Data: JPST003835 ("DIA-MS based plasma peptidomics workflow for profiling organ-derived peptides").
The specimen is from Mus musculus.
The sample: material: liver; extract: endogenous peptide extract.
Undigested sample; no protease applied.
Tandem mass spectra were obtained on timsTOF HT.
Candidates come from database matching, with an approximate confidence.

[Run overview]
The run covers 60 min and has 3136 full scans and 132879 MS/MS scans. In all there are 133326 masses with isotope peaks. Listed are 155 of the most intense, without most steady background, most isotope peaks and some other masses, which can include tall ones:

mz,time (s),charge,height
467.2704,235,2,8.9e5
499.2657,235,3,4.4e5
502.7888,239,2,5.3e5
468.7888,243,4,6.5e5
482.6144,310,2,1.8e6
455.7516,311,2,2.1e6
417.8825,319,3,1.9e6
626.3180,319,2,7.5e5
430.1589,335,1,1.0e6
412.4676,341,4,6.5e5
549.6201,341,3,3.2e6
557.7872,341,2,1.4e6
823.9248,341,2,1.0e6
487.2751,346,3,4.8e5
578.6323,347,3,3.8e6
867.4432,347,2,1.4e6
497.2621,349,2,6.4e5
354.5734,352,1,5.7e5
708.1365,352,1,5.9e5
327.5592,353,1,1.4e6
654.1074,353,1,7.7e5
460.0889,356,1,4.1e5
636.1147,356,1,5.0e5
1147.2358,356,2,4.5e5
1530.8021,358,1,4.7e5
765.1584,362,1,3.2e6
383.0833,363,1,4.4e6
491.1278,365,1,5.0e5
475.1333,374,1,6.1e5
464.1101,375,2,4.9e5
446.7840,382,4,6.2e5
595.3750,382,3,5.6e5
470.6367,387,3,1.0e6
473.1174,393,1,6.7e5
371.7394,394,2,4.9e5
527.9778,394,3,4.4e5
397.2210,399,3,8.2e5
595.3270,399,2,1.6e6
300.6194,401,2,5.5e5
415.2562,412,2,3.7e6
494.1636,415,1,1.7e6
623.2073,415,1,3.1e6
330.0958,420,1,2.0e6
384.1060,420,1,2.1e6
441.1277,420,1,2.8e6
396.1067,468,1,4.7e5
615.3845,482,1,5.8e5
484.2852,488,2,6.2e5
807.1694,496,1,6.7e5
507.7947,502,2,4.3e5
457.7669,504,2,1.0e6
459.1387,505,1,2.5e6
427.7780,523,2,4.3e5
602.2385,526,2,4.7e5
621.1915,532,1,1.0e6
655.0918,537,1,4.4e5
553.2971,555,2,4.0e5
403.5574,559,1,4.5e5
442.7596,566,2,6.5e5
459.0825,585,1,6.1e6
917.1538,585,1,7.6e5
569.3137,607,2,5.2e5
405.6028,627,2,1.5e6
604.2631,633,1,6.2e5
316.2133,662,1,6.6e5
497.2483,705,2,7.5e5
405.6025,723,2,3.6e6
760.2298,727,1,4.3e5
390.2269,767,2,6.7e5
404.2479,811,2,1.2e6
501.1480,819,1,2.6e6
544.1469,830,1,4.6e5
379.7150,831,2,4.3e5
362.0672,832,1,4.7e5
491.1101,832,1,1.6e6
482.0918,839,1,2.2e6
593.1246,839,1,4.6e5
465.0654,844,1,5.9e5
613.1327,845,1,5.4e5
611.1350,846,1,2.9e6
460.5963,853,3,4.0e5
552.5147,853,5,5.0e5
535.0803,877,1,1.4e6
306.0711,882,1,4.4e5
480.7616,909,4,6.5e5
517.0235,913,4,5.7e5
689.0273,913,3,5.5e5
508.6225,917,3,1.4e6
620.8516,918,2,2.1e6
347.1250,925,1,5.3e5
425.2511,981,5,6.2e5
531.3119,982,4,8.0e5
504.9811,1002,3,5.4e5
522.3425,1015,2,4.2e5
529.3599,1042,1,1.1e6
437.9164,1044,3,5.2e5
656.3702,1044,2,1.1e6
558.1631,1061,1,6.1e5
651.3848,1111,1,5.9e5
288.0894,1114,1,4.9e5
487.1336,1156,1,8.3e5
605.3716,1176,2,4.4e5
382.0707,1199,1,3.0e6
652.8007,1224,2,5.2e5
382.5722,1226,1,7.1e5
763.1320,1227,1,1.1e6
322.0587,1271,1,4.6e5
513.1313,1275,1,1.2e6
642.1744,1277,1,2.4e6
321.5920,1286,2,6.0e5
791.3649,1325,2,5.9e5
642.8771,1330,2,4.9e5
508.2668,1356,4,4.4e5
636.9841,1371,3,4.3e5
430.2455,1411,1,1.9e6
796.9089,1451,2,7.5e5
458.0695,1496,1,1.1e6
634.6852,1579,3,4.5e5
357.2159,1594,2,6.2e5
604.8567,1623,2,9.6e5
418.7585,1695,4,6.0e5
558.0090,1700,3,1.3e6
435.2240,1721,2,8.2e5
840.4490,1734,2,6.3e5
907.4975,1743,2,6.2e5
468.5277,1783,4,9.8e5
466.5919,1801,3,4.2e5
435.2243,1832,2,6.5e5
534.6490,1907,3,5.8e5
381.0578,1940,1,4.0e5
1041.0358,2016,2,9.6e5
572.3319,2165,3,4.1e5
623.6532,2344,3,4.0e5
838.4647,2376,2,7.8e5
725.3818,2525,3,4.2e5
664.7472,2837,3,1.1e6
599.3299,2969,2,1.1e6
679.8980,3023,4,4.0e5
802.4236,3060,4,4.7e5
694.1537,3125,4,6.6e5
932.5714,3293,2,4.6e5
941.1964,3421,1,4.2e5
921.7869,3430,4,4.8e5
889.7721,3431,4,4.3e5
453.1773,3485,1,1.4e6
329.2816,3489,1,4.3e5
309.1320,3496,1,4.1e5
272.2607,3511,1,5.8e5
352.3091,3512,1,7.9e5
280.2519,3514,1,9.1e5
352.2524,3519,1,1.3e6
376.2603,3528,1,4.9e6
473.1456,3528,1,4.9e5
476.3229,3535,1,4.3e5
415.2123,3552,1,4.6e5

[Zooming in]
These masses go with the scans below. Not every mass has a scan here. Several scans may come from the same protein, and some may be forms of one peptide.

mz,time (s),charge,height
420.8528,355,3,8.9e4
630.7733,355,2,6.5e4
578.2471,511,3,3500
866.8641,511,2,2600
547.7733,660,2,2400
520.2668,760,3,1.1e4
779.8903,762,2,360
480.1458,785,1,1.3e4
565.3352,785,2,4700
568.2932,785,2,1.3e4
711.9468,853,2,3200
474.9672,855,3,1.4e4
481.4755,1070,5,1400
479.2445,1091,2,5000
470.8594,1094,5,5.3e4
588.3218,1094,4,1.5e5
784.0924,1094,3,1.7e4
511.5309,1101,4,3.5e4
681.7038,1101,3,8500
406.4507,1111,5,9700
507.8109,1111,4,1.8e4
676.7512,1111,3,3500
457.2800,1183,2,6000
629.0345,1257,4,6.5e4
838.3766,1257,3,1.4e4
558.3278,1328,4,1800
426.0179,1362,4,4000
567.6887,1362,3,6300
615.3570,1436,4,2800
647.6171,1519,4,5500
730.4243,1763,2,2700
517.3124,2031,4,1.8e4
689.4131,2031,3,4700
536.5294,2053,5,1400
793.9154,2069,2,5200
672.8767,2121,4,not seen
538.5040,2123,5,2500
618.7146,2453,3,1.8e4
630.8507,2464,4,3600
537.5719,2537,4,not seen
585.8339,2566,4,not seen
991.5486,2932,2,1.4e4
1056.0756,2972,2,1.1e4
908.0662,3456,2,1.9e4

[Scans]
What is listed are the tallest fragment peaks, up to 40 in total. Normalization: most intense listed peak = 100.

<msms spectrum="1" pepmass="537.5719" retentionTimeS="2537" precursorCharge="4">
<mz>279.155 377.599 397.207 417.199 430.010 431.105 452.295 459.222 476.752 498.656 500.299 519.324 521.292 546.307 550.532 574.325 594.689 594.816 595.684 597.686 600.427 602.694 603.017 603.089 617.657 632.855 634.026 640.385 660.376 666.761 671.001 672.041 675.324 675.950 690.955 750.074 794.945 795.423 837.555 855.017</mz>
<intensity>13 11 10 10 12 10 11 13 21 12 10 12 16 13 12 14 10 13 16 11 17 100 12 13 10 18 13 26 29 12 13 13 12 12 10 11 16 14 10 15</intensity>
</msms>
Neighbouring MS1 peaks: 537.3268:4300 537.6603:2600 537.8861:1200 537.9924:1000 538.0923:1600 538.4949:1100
Suggested sequence: DIIPTDTIKNTVHVLAKLR (0.60)
From: Uricase (Uox, P25688), if the peptide is right
Peak annotations: 600.427 -> y(5), 602.694 -> y(16)^3, 640.385 -> y(17)^3, 855.017 -> y(15)^2

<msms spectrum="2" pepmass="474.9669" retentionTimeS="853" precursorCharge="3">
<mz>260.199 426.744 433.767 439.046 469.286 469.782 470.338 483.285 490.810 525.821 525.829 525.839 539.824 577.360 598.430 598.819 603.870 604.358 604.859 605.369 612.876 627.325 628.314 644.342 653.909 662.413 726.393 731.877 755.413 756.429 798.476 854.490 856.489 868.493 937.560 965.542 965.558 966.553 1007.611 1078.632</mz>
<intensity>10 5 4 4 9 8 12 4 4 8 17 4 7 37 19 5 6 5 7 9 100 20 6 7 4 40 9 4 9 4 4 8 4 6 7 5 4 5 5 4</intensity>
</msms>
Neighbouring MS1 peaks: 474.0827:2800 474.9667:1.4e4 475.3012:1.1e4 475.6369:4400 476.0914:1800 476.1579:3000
Suggested sequence: VVAGGGRIDKPILK (0.90)
From: Large ribosomal subunit protein uL2 (Rpl8, P62918)
Peak annotations: 260.199 -> y(2), 469.286 -> parent-17^3, 470.338 -> y(4), 577.360 -> y(11)^2, 598.430 -> y(5), 603.870 -> y(12)-18^2, 604.358 -> y(12)-17^2, 612.876 -> y(12)^2, 653.909 -> y(13)-17^2, 662.413 -> y(13)^2

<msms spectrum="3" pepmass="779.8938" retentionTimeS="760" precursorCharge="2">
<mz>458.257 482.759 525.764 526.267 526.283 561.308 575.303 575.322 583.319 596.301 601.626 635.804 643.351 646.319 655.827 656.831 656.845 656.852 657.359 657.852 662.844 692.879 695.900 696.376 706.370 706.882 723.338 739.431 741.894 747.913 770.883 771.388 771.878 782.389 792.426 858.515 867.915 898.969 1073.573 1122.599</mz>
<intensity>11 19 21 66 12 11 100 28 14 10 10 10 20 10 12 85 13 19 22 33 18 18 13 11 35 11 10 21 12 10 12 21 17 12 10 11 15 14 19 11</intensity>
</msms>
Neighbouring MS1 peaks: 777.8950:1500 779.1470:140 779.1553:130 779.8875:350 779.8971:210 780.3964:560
Suggested sequence: SFNHVTRAHVYVE (0.99)
From: Uricase (Uox, P25688)
Peak annotations: 525.764 -> b(9)^2, 575.303 -> b(10)^2, 646.319 -> y(5), 656.831 -> b(11)^2, 662.844 -> y(11)^2, 706.370 -> b(12)^2, 770.883 -> parent-18^2, 771.388 -> parent-17^2, 1073.573 -> y(9)

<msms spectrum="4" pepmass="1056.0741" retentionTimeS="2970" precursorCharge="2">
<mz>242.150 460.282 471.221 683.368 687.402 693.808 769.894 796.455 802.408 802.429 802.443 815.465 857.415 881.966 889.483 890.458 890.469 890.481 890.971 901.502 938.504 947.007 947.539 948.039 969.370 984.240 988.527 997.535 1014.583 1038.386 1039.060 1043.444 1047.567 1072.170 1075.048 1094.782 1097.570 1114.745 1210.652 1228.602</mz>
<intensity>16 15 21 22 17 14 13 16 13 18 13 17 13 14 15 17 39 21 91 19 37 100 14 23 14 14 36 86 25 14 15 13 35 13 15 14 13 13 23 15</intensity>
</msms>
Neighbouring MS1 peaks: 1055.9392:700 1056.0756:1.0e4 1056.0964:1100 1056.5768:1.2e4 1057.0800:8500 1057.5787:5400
Suggested sequence: ESPYITGHVLIVDGGLQLTV (0.99)
From: 3-oxoacyl-[acyl-carrier-protein] reductase (Cbr4, Q91VT4)
Peak annotations: 242.150 -> int LQ, 460.282 -> y(4), 687.402 -> y(7), 769.894 -> b(15)^2, 802.429 -> y(8), 881.966 -> b(17)-17^2, 890.469 -> b(17)^2, 901.502 -> y(9), 938.504 -> b(18)-17^2, 947.007 -> b(18)^2, 948.039 -> y(18)^2, 988.527 -> b(19)-18^2, 997.535 -> b(19)^2, 1014.583 -> y(10), 1047.567 -> parent-17^2, 1097.570 -> b(10), 1210.652 -> b(11)

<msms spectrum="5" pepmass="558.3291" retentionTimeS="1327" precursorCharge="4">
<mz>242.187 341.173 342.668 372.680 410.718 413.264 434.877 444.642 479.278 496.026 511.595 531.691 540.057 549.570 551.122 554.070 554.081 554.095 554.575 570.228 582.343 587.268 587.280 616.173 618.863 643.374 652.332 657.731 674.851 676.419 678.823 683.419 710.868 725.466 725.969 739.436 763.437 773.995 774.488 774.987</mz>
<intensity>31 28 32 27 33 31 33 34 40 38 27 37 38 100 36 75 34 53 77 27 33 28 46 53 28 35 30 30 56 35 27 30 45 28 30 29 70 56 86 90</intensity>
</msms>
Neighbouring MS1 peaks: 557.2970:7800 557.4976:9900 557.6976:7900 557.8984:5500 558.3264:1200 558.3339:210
Suggested sequence: QMRNGPPVIHSGIKDLKVLK (0.90)
From: Uricase (Uox, P25688)
Peak annotations: 242.187 -> y(2)-18, 342.668 -> b(6)^2, 413.264 -> y(11)^3, 554.070 -> parent-17^4, 587.268 -> b(5), 657.731 -> y(18)^3, 725.466 -> y(13)^2, 725.969 -> y(13)^2 13C, 773.995 -> y(14)^2

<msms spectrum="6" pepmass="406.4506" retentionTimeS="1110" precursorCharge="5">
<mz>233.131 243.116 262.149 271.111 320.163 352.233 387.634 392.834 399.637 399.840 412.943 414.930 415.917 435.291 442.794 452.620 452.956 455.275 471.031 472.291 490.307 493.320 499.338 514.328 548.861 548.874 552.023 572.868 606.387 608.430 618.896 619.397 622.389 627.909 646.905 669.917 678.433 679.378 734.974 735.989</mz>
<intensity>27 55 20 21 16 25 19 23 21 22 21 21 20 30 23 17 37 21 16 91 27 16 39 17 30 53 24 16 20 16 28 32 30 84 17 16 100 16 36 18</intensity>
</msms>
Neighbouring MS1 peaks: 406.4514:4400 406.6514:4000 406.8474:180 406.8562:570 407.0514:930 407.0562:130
Suggested sequence: NPYGKITGTVKRKLPSRL (0.99)
From: Uricase (Uox, P25688)
Peak annotations: 435.291 -> y(7)^2, 452.620 -> y(12)^3, 472.291 -> y(4), 499.338 -> y(8)^2, 548.874 -> y(9)^2, 552.023 -> y(15)^3, 606.387 -> y(16)^3, 618.896 -> y(11)-18^2, 619.397 -> y(11)-17^2, 627.909 -> y(11)^2, 669.917 -> y(12)-17^2, 678.433 -> y(12)^2, 734.974 -> y(13)^2

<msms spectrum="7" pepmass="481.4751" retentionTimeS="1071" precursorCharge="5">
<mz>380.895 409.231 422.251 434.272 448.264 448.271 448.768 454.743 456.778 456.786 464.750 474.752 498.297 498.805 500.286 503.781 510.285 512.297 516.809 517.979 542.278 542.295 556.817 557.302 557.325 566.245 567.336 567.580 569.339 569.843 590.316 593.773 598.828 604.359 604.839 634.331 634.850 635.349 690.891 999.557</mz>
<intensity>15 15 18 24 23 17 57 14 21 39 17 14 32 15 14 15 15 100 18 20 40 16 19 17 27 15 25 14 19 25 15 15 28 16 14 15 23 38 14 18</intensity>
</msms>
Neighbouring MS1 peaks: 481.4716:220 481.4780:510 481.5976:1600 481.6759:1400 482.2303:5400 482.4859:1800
Suggested sequence: RALGVRGGGAQLALEMAAGRRRH (0.60)
From: PDZ domain-containing protein MAGIX (Magix, Q4KL35), if the peptide is right
Peak annotations: 448.264 -> b(10)^2, 503.781 -> b(11)-17^2, 512.297 -> b(11)^2, 542.278 -> y(9)^2, 590.316 -> y(10)-17^2, 598.828 -> y(10)^2, 604.359 -> b(13)^2, 634.331 -> y(11)^2, 690.891 -> y(12)^2

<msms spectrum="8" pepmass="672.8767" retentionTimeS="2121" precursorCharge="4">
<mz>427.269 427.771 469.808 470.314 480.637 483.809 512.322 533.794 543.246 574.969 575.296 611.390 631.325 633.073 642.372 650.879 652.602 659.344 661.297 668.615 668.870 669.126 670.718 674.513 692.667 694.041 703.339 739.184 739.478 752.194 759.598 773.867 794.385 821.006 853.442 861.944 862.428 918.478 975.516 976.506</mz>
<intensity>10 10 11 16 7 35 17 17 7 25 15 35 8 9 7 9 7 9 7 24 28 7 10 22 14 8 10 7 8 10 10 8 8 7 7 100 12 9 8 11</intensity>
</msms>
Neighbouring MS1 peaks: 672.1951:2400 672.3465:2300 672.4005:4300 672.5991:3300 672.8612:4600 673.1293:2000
Suggested sequence: (+42.01)-SRLIVKNLPNGMKEERFRQLFA (0.90)
From: Probable RNA-binding protein 19 (Rbm19, Q8R3C6)
Peak annotations: 427.269 -> b(7)^2, 427.771 -> b(7)^2 13C, 483.809 -> b(8)^2, 512.322 -> b(4), 533.794 -> y(8)^2, 574.969 -> y(14)^3, 611.390 -> b(5), 668.615 -> parent-17^4, 668.870 -> parent-17^4 13C, 669.126 -> parent-17^4 13C2, 739.478 -> b(6), 853.442 -> y(14)-17^2, 861.944 -> y(14)^2, 918.478 -> y(15)^2, 975.516 -> y(16)^2

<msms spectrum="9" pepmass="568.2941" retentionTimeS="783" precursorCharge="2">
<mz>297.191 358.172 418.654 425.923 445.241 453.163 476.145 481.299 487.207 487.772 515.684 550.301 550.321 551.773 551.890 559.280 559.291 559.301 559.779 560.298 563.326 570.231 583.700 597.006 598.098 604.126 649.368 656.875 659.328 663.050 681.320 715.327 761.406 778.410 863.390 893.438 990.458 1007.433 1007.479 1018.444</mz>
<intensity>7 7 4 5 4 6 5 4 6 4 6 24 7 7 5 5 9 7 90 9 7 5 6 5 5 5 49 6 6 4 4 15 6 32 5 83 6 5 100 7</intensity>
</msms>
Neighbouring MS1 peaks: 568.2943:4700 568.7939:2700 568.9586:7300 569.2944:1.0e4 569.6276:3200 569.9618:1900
Suggested sequence: KNDEVEFVR (0.99)
From: Uricase (Uox, P25688)
Peak annotations: 358.172 -> b(3), 550.301 -> y(4), 559.779 -> parent-17^2, 649.368 -> y(5), 715.327 -> b(6), 778.410 -> y(6), 893.438 -> y(7), 990.458 -> y(8)-17, 1007.479 -> y(8)

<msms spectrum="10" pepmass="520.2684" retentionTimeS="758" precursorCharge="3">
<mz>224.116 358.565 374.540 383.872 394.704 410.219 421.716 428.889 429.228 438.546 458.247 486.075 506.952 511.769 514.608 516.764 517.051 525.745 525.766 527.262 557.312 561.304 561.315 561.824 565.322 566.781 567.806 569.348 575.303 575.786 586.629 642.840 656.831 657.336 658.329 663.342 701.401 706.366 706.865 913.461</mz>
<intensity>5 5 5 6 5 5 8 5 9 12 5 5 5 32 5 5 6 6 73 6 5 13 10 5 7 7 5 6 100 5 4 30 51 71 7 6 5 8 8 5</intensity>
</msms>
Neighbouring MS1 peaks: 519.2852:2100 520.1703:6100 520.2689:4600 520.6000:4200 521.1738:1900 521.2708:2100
The same neutral mass as scan 3, in a different charge state and at about the same time. Shared peaks include scan 3's b(9)^2, b(10)^2, b(11)^2 and b(12)^2.
Suggested sequence: SFNHVTRAHVYVE (0.99)
From: Uricase (Uox, P25688)
Peak annotations: 421.716 -> b(7)^2, 516.764 -> b(9)-18^2, 525.766 -> b(9)^2, 566.781 -> b(10)-17^2, 575.303 -> b(10)^2, 656.831 -> b(11)^2, 657.336 -> b(11)^2 13C, 706.366 -> b(12)^2, 706.865 -> b(12)^2 13C, 913.461 -> b(8)

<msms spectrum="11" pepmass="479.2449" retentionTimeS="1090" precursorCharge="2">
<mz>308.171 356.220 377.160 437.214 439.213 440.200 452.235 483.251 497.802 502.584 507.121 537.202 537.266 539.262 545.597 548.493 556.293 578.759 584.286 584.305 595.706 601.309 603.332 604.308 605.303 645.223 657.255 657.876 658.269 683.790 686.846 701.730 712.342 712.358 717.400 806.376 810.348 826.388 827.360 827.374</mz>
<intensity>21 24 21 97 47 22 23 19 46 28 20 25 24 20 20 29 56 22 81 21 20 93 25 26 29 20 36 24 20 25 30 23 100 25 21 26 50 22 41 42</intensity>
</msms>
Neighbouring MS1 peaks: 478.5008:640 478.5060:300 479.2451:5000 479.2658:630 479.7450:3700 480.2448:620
Suggested sequence: AVHEFQNL (0.75)
From: Glycogen [starch] synthase, liver (Gys2, Q8VCB3), if the peptide is right
Peak annotations: 308.171 -> b(3), 437.214 -> b(4), 584.286 -> b(5), 712.342 -> b(6), 826.388 -> b(7)

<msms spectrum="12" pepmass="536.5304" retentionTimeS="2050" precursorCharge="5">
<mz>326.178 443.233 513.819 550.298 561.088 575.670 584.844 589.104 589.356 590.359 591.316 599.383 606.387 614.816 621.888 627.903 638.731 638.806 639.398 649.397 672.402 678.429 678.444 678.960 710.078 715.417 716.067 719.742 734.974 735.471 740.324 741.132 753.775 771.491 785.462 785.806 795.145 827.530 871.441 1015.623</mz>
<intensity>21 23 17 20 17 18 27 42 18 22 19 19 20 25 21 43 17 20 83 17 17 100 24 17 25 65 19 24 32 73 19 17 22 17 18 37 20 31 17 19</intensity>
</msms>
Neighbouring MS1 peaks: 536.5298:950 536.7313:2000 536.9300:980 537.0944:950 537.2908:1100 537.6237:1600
Compared with scan 6, the neutral mass is about 650.40 Da heavier. Recurring here: scan 6's y(11)^2, y(12)^2, y(13)^2 and y(16)^3.
Suggested sequence: VLLPLDNPYGKITGTVKRKLPSRL (0.90)
From: Uricase (Uox, P25688)
Peak annotations: 599.383 -> y(10)^2, 606.387 -> y(16)^3, 627.903 -> y(11)^2, 638.731 -> y(17)^3, 678.429 -> y(12)^2, 734.974 -> y(13)^2, 827.530 -> y(15)^2

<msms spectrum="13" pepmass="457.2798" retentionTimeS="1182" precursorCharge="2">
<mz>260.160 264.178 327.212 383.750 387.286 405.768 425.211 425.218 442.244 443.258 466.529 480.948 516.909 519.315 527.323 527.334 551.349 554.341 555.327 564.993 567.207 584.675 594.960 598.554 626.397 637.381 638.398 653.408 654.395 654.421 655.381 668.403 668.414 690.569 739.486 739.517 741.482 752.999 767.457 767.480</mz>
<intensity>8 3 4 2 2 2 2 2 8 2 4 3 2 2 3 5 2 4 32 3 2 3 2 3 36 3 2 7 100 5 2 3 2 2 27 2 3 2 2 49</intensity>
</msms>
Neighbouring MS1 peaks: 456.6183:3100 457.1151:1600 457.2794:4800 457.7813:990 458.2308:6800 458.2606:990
Suggested sequence: AVRDIVLQ (0.98)
From: Uricase (Uox, P25688)
Peak annotations: 260.160 -> y(2), 327.212 -> b(3), 425.211 -> b(4)-17, 442.244 -> b(4), 527.334 -> a(5), 555.327 -> b(5), 626.397 -> a(6), 654.395 -> b(6), 739.486 -> a(7), 767.480 -> b(7)

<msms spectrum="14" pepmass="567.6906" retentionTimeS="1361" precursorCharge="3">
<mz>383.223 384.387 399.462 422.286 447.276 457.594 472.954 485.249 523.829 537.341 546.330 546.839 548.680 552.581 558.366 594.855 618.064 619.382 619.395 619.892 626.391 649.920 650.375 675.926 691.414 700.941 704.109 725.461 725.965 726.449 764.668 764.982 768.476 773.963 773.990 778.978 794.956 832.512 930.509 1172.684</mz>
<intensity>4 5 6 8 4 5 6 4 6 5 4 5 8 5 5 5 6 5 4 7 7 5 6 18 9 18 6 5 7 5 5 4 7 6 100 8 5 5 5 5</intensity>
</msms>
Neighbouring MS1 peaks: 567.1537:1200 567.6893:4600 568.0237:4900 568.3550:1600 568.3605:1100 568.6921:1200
Suggested sequence: GPPVIHSGIKDLKVLK (0.90)
From: Uricase (Uox, P25688)
Peak annotations: 422.286 -> y(7)^2, 548.680 -> y(15)^3, 619.382 -> y(11)^2, 675.926 -> y(12)^2, 725.461 -> y(13)^2, 725.965 -> y(13)^2 13C, 764.982 -> y(14)-18^2, 773.990 -> y(14)^2

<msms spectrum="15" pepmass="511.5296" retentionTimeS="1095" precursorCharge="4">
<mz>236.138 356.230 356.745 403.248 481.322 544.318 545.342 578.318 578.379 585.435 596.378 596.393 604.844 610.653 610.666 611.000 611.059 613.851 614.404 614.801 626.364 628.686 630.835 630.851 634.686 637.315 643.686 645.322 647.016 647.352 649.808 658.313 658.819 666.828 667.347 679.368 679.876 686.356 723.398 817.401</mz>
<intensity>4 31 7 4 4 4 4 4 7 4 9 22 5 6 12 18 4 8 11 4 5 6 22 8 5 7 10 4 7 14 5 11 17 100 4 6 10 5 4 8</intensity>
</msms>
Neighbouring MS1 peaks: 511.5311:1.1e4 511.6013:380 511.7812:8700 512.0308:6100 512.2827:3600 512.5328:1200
Suggested sequence: NVRQTSMFPRDPKRLTP (0.90)
From: Aspartate--tRNA ligase, cytoplasmic (Dars1, Q922B2)
Peak annotations: 356.230 -> y(6)^2, 596.393 -> y(5)-18, 604.844 -> y(10)-18^2, 610.666 -> y(15)^3, 611.000 -> y(15)^3 13C, 613.851 -> y(10)^2, 614.404 -> y(5), 643.686 -> y(16)^3, 658.313 -> b(11)-17^2, 658.819 -> b(11)-17^2 13C, 666.828 -> b(11)^2, 679.368 -> y(11)^2, 686.356 -> b(6), 817.401 -> b(7)

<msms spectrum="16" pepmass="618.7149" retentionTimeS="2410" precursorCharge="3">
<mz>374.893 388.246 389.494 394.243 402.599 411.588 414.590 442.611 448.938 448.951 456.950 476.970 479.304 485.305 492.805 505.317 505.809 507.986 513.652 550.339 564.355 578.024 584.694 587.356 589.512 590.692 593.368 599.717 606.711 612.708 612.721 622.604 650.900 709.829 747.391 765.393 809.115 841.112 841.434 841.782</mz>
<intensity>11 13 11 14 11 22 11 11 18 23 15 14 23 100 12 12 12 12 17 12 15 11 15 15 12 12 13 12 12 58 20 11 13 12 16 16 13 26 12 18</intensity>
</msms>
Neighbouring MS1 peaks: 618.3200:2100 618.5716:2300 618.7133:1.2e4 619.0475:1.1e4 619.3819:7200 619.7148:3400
Suggested sequence: none found

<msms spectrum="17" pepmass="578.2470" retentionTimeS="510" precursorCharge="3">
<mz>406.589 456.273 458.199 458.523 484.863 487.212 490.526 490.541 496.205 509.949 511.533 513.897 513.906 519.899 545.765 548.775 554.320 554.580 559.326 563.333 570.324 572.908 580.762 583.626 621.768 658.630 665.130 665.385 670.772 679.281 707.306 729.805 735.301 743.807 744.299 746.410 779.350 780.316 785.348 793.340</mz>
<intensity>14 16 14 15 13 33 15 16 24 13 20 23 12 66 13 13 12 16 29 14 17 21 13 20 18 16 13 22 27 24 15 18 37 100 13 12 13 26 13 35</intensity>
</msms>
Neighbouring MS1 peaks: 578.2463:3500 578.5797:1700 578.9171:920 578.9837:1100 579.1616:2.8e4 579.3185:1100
Suggested sequence: (+42.01)-AHYHDNYGKNDEVE (0.90)
From: Uricase (Uox, P25688)
Peak annotations: 621.768 -> b(10)^2, 670.772 -> b(11)-17^2, 679.281 -> b(11)^2, 735.301 -> b(12)-17^2, 743.807 -> b(12)^2, 780.316 -> b(6), 793.340 -> b(13)^2

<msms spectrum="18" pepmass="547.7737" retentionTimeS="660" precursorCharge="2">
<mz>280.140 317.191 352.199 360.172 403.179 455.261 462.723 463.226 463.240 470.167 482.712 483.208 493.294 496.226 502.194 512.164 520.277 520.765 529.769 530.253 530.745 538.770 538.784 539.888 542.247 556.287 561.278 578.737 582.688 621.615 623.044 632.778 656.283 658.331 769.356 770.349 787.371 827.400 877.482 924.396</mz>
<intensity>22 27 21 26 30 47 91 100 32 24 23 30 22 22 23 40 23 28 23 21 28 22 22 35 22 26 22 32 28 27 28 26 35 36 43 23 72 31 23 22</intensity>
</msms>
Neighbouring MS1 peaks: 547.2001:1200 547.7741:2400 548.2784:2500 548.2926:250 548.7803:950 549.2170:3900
Suggested sequence: AVHEFQNLH (0.90)
From: Glycogen [starch] synthase, liver (Gys2, Q8VCB3)
Peak annotations: 462.723 -> y(7)^2, 463.226 -> y(7)^2 13C, 538.770 -> parent-18^2, 658.331 -> y(5), 769.356 -> y(6)-18, 770.349 -> y(6)-17, 787.371 -> y(6)

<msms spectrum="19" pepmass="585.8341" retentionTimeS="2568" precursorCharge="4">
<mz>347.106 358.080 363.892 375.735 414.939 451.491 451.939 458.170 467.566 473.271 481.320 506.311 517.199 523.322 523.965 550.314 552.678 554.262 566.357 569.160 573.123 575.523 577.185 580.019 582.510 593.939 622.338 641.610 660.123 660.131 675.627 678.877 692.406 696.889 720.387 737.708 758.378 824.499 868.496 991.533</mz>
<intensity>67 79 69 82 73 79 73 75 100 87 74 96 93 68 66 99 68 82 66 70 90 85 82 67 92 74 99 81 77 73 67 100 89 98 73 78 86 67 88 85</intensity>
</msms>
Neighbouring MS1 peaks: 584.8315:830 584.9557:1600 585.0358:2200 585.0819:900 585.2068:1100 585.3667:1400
Suggested sequence: RLPLPDPLKYYLLYYREK (0.60)
From: Protein-L-isoaspartate O-methyltransferase domain-containing protein 2 (Pcmtd2, Q8BHD8), if the peptide is right
Peak annotations: 550.314 -> y(12)^3, 678.877 -> b(11)^2, 692.406 -> b(6), 758.378 -> y(5)

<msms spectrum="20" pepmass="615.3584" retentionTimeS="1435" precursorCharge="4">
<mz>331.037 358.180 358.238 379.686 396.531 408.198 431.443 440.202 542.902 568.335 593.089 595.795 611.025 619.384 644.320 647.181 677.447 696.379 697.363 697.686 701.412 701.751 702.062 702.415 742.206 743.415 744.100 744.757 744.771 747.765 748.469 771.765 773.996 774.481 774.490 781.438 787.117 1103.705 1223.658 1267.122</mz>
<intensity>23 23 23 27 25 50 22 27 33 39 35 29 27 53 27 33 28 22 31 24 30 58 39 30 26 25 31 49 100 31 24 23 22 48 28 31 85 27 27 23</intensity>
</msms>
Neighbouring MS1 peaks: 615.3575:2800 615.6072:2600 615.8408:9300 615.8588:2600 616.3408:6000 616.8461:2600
Suggested sequence: VEQMRNGPPVIHSGIKDLKVLK (0.90)
From: Uricase (Uox, P25688)
Peak annotations: 358.238 -> y(6)^2, 379.686 -> b(6)^2, 408.198 -> b(7)^2, 619.384 -> y(11)^2, 644.320 -> b(5), 701.412 -> y(19)^3, 701.751 -> y(19)^3 13C, 744.100 -> y(20)^3, 773.996 -> y(14)^2, 787.117 -> y(21)^3

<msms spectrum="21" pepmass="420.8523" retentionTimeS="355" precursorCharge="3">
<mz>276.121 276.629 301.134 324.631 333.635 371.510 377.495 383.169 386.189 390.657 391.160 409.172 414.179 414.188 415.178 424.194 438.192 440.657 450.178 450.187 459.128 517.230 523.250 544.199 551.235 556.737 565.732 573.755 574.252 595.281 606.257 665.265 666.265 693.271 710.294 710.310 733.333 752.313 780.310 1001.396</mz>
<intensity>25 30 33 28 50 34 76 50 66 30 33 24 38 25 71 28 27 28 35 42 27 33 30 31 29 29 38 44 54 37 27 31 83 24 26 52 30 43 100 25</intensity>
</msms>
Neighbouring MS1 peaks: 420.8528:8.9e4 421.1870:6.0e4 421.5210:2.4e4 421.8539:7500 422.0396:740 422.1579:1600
Suggested sequence: (+42.01)-AHYHDNYGKN (0.99)
From: Uricase (Uox, P25688)
Peak annotations: 276.121 -> b(4)^2, 324.631 -> b(5)-18^2, 333.635 -> b(5)^2, 383.169 -> y(9)^3, 386.189 -> a(3), 390.657 -> b(6)^2, 414.179 -> b(3), 415.178 -> parent-17^3, 424.194 -> y(7)^2, 438.192 -> int HYH, 551.235 -> b(4), 565.732 -> y(9)-17^2, 574.252 -> y(9)^2, 595.281 -> y(5), 666.265 -> b(5), 710.310 -> y(6), 752.313 -> a(6), 780.310 -> b(6)

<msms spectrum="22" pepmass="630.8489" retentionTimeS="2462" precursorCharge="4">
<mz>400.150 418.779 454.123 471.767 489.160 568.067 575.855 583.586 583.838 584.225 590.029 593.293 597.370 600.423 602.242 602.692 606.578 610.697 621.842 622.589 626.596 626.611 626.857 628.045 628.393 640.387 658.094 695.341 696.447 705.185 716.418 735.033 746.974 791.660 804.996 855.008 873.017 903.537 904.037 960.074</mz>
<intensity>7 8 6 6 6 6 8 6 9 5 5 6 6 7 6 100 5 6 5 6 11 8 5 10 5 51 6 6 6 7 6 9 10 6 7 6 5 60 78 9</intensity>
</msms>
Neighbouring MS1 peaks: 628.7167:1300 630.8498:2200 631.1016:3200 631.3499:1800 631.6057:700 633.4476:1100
Suggested sequence: GDNSDIIPTDTIKNTVHVLAKLR (0.90)
From: Uricase (Uox, P25688)
Peak annotations: 418.779 -> y(7)^2, 489.160 -> b(5), 575.855 -> y(10)^2, 584.225 -> b(6)-18, 600.423 -> y(5), 602.242 -> b(6), 602.692 -> y(16)^3, 626.596 -> parent-17^4, 640.387 -> y(17)^3, 696.447 -> y(12)^2, 716.418 -> y(19)^3, 746.974 -> y(13)^2, 855.008 -> y(15)^2, 903.537 -> y(16)^2, 904.037 -> y(16)^2 13C, 960.074 -> y(17)^2

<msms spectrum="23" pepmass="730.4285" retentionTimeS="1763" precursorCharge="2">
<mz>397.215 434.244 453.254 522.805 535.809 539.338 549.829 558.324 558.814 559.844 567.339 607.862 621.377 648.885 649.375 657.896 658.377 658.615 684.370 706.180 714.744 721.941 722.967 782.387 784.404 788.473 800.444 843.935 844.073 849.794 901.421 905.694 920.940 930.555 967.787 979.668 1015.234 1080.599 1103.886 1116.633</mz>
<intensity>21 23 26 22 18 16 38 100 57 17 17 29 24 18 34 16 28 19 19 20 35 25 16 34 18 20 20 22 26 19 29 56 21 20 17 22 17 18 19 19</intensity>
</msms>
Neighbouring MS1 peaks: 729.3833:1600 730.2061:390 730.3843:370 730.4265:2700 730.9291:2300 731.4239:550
Suggested sequence: QRPAPVPLANAVVQ (0.90)
From: MYG1 exonuclease (Myg1, Q9JK81)
Peak annotations: 453.254 -> b(4), 522.805 -> b(10)^2, 558.324 -> b(11)^2, 607.862 -> b(12)^2, 648.885 -> b(13)-17^2, 649.375 -> b(6), 657.896 -> y(13)-17^2, 930.555 -> b(9)

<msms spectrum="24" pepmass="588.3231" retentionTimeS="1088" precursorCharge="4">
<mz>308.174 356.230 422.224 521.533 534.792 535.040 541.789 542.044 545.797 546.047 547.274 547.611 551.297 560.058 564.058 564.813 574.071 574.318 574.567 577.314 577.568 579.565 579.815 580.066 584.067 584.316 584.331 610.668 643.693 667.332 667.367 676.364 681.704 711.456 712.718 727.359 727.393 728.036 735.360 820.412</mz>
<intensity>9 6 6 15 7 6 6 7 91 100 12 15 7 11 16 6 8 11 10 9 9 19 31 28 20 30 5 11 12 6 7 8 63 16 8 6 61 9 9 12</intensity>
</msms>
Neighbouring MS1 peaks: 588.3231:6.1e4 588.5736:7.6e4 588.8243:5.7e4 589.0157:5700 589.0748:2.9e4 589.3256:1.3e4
Relative to scan 15, the neutral mass is about 307.17 Da heavier. Recurring here: scan 15's y(6)^2, y(15)^3 and y(16)^3. Shifted by that mass, divided by the ion's charge: scan 15's b(11)^2 to 820.412 (b(14)^2 here).
Suggested sequence: GLHNVRQTSMFPRDPKRLTP (0.90)
From: Aspartate--tRNA ligase, cytoplasmic (Dars1, Q922B2)
Peak annotations: 308.174 -> b(3), 356.230 -> y(6)^2, 545.797 -> y(18)^4, 546.047 -> y(18)^4 13C, 547.274 -> b(14)^3, 547.611 -> b(14)^3 13C, 584.067 -> parent-17^4, 584.316 -> parent-17^4 13C, 610.668 -> y(15)^3, 643.693 -> y(16)^3, 681.704 -> y(17)^3, 711.456 -> y(6), 727.393 -> y(18)^3, 820.412 -> b(14)^2

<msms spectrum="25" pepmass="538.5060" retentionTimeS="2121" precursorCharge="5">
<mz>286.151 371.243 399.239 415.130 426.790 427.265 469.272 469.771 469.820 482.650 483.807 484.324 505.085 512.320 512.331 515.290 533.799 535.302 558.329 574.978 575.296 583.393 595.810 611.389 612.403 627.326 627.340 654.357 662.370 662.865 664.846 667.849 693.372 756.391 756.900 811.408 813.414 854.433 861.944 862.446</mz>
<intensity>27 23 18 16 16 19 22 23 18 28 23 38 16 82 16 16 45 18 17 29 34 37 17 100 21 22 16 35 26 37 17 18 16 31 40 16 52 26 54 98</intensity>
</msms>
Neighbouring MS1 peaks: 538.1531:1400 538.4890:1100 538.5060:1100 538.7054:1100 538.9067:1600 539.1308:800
The same neutral mass as scan 8, in a different charge state and at about the same time. Recurring here: that scan's b(4), b(5), b(7)^2, b(8)^2, y(8)^2 and y(14)^2.
Suggested sequence: (+42.01)-SRLIVKNLPNGMKEERFRQLFA (0.99)
From: Probable RNA-binding protein 19 (Rbm19, Q8R3C6)
Peak annotations: 286.151 -> b(2), 371.243 -> a(3), 399.239 -> b(3), 427.265 -> b(7)^2, 469.272 -> y(7)^2, 469.771 -> y(7)^2 13C, 483.807 -> b(8)^2, 484.324 -> a(4), 512.320 -> b(4), 533.799 -> y(8)^2, 583.393 -> a(5), 611.389 -> b(5), 662.370 -> y(10)^2, 693.372 -> y(17)^3, 756.391 -> y(12)^2, 756.900 -> y(12)^2 13C, 813.414 -> y(13)^2, 861.944 -> y(14)^2, 862.446 -> y(14)^2 13C

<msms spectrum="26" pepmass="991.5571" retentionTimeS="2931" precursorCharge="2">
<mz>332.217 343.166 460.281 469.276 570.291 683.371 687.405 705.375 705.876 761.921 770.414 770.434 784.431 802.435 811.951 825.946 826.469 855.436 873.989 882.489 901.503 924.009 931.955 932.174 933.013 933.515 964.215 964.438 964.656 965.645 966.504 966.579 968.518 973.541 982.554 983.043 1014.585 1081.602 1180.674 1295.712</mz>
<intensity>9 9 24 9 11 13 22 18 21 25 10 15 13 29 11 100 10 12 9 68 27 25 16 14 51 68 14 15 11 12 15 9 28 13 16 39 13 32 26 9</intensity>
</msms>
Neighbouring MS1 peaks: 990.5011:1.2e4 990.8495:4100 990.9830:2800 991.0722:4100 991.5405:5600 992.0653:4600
Against scan 4, the neutral mass is about 129.03 Da lighter. Recurring here: scan 4's y(4), y(7), y(8), y(9) and y(10). Moved by the same mass, divided by the ion's charge: scan 4's b(10) to 968.518 (b(9) here), b(11) to 1081.602 (b(10) here), b(15)^2 to 705.375 (b(14)^2 here), b(17)^2 to 825.946 (b(16)^2 here), b(18)^2 to 882.489 (b(17)^2 here).
Suggested sequence: SPYITGHVLIVDGGLQLTV (0.99)
From: 3-oxoacyl-[acyl-carrier-protein] reductase (Cbr4, Q91VT4)
Peak annotations: 332.217 -> y(3), 460.281 -> y(4), 687.405 -> y(7), 705.375 -> b(14)^2, 705.876 -> b(14)^2 13C, 761.921 -> b(15)^2, 784.431 -> y(8)-18, 802.435 -> y(8), 825.946 -> b(16)^2, 855.436 -> b(8), 882.489 -> b(17)^2, 901.503 -> y(9), 924.009 -> b(18)-18^2, 933.013 -> b(18)^2, 933.515 -> b(18)^2 13C, 968.518 -> b(9), 982.554 -> parent-18^2, 983.043 -> parent-17^2, 1014.585 -> y(10), 1081.602 -> b(10), 1180.674 -> b(11), 1295.712 -> b(12)

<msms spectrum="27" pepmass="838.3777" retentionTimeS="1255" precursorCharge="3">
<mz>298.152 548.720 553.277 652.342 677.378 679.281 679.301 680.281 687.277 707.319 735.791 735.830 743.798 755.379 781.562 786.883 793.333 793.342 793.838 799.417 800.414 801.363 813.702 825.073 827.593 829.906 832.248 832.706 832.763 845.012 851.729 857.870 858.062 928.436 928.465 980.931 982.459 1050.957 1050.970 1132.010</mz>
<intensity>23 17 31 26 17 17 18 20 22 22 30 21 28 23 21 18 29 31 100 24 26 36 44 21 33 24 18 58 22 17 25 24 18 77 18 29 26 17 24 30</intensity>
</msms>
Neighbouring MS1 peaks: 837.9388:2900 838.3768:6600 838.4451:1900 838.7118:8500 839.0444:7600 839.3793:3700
Relative to scan 17, this peptide measures about 780.39 Da heavier. The peaks in common include scan 17's b(11)^2, b(12)^2 and b(13)^2.
Suggested sequence: (+42.01)-AHYHDNYGKNDEVEFVRTGYG (0.90)
From: Uricase (Uox, P25688)
Peak annotations: 553.277 -> y(5), 652.342 -> y(6), 679.281 -> b(11)^2, 743.798 -> b(12)^2, 793.333 -> b(13)^2, 799.417 -> y(7), 832.706 -> parent-17^3, 857.870 -> b(14)^2, 928.465 -> y(8), 980.931 -> b(16)^2, 1132.010 -> y(19)^2

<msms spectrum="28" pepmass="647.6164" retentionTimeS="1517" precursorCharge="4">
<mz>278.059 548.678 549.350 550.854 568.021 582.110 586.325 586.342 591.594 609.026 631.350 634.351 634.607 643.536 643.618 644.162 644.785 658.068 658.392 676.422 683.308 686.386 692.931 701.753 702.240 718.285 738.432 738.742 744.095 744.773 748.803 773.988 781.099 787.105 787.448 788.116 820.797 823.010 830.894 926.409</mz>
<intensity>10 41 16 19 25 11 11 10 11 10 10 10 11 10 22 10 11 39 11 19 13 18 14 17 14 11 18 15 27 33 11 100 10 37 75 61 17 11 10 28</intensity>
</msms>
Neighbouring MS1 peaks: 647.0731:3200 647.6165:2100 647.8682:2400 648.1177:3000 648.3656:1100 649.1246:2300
Against scan 20, this peptide measures about 129.03 Da heavier. The peaks in common include scan 20's y(14)^2, y(20)^3 and y(21)^3.
Suggested sequence: EVEQMRNGPPVIHSGIKDLKVLK (0.60)
From: Uricase (Uox, P25688), if the peptide is right
Peak annotations: 548.678 -> y(15)^3, 550.854 -> y(10)^2, 631.350 -> int PPVIHS, 744.095 -> y(20)^3, 773.988 -> y(14)^2, 787.105 -> y(21)^3, 926.409 -> b(8)-18

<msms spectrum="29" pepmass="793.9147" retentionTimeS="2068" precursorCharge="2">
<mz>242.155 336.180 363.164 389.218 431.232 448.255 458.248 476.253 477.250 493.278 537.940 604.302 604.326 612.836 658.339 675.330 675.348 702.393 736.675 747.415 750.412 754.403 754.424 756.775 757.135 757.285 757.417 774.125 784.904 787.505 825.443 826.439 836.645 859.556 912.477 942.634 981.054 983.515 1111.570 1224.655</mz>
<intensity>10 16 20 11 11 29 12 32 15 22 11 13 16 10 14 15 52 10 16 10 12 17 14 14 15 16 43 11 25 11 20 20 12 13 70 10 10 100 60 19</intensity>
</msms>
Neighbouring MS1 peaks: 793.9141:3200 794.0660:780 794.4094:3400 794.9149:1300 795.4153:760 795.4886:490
Suggested sequence: SAGFLQASASDVVVVH (0.90)
From: 3-ketoacyl-CoA thiolase B, peroxisomal (Acaa1b, Q8VCH0)
Peak annotations: 363.164 -> b(4), 389.218 -> int FLQ, 448.255 -> a(5), 458.248 -> b(5)-18, 476.253 -> b(5), 604.302 -> b(6), 604.326 -> y(12)-17^2, 612.836 -> y(12)^2, 675.348 -> b(7), 754.403 -> y(7), 784.904 -> parent-18^2, 825.443 -> y(8), 912.477 -> y(9), 983.515 -> y(10), 1111.570 -> y(11), 1224.655 -> y(12)

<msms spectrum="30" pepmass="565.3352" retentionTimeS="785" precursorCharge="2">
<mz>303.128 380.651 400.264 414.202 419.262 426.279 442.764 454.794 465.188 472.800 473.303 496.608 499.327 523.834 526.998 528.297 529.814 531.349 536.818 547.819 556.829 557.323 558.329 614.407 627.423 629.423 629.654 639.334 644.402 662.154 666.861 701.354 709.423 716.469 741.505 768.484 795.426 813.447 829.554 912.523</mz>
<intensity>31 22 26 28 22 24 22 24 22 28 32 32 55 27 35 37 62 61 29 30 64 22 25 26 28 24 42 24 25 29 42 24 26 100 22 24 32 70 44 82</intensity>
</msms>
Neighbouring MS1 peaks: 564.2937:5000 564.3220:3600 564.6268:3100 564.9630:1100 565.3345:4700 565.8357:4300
Suggested sequence: GENLGKTIVKA (0.99)
From: Prostaglandin reductase 1 (Ptgr1, Q91YR9)
Peak annotations: 414.202 -> b(4), 531.349 -> y(5), 536.818 -> y(10)^2, 556.829 -> parent-17^2, 716.469 -> y(7), 795.426 -> b(8)-18, 813.447 -> b(8), 829.554 -> y(8), 912.523 -> b(9)

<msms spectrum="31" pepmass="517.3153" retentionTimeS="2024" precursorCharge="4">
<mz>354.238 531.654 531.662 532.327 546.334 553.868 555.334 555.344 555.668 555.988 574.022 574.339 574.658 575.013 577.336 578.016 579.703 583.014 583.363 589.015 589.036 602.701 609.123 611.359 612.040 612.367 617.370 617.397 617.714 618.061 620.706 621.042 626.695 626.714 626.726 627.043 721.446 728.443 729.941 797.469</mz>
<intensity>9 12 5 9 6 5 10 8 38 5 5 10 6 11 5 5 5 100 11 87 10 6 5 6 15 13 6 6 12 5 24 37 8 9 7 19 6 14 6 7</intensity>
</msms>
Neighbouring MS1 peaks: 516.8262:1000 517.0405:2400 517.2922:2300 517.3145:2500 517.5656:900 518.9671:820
Suggested sequence: RARKLPIATVFTTHATLLG (0.90)
From: Glycogen [starch] synthase, liver (Gys2, Q8VCB3)
Peak annotations: 531.654 -> b(14)^3, 553.868 -> b(10)^2, 555.334 -> b(15)^3, 589.015 -> b(16)^3, 611.359 -> y(6), 626.714 -> b(17)^3, 627.043 -> b(17)^3 13C, 728.443 -> b(13)^2

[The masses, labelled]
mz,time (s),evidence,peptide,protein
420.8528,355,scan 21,(+42.01)-AHYHDNYGKN,Uox
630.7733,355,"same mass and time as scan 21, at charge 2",(+42.01)-AHYHDNYGKN,Uox
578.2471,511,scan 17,(+42.01)-AHYHDNYGKNDEVE,Uox
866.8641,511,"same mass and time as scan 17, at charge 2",(+42.01)-AHYHDNYGKNDEVE,Uox
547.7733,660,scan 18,AVHEFQNLH,Gys2
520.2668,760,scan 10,SFNHVTRAHVYVE,Uox
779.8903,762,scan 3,SFNHVTRAHVYVE,Uox
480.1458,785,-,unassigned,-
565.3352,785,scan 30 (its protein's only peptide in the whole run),GENLGKTIVKA,Ptgr1 (rests on one peptide)
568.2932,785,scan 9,KNDEVEFVR,Uox
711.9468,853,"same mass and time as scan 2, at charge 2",VVAGGGRIDKPILK,Rpl8
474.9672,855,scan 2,VVAGGGRIDKPILK,Rpl8
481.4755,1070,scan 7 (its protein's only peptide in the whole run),RALGVRGGGAQLALEMAAGRRRH (uncertain),"Magix, if the peptide is right (rests on one peptide)"
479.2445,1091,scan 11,AVHEFQNL (uncertain),"Gys2, if the peptide is right"
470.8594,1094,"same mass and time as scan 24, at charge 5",GLHNVRQTSMFPRDPKRLTP,Dars1
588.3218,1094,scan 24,GLHNVRQTSMFPRDPKRLTP,Dars1
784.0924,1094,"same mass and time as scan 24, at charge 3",GLHNVRQTSMFPRDPKRLTP,Dars1
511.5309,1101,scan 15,NVRQTSMFPRDPKRLTP,Dars1
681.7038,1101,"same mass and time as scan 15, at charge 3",NVRQTSMFPRDPKRLTP,Dars1
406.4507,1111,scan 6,NPYGKITGTVKRKLPSRL,Uox
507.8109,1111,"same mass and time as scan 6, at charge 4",NPYGKITGTVKRKLPSRL,Uox
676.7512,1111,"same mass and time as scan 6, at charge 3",NPYGKITGTVKRKLPSRL,Uox
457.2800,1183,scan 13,AVRDIVLQ,Uox
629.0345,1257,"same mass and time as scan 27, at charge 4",(+42.01)-AHYHDNYGKNDEVEFVRTGYG,Uox
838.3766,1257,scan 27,(+42.01)-AHYHDNYGKNDEVEFVRTGYG,Uox
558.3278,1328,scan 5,QMRNGPPVIHSGIKDLKVLK,Uox
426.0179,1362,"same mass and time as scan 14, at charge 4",GPPVIHSGIKDLKVLK,Uox
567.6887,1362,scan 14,GPPVIHSGIKDLKVLK,Uox
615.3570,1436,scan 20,VEQMRNGPPVIHSGIKDLKVLK,Uox
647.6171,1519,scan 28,EVEQMRNGPPVIHSGIKDLKVLK (uncertain),"Uox, if the peptide is right"
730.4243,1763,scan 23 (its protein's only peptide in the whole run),QRPAPVPLANAVVQ,Myg1 (rests on one peptide)
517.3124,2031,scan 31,RARKLPIATVFTTHATLLG,Gys2
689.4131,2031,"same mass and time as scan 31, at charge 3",RARKLPIATVFTTHATLLG,Gys2
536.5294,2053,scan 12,VLLPLDNPYGKITGTVKRKLPSRL,Uox
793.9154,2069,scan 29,SAGFLQASASDVVVVH,Acaa1b
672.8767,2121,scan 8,(+42.01)-SRLIVKNLPNGMKEERFRQLFA,Rbm19
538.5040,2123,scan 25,(+42.01)-SRLIVKNLPNGMKEERFRQLFA,Rbm19
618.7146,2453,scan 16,unassigned,-
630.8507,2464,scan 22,GDNSDIIPTDTIKNTVHVLAKLR,Uox
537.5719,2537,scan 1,DIIPTDTIKNTVHVLAKLR (uncertain),"Uox, if the peptide is right"
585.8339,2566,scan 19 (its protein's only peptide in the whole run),RLPLPDPLKYYLLYYREK (uncertain),"Pcmtd2, if the peptide is right (rests on one peptide)"
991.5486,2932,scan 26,SPYITGHVLIVDGGLQLTV,Cbr4
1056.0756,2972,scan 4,ESPYITGHVLIVDGGLQLTV,Cbr4
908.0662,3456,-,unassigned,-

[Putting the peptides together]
- Scans 3, 5, 6, 9, 10, 12, 13, 14, 17, 20, 21, 22 and 27: 12 peptides of Uricase (Uox, P25688). These scans cover residues 2-22, 60-82, 101-113, 143-164, 212-219 and 280-303 of its 303 residues. Scans 1 and 28 may belong here too.
- Scans 4 and 26: 2 peptides of 3-oxoacyl-[acyl-carrier-protein] reductase (Cbr4, Q91VT4). These scans cover residues 217-236 of its 236 residues.
- Scans 15 and 24: 2 peptides of Aspartate--tRNA ligase, cytoplasmic (Dars1, Q922B2). These scans cover residues 482-501 of its 501 residues.
- Scans 18 and 31: 2 peptides of Glycogen [starch] synthase, liver (Gys2, Q8VCB3). These scans cover residues 192-210 and 289-297 of its 704 residues. Scan 11 may belong here too.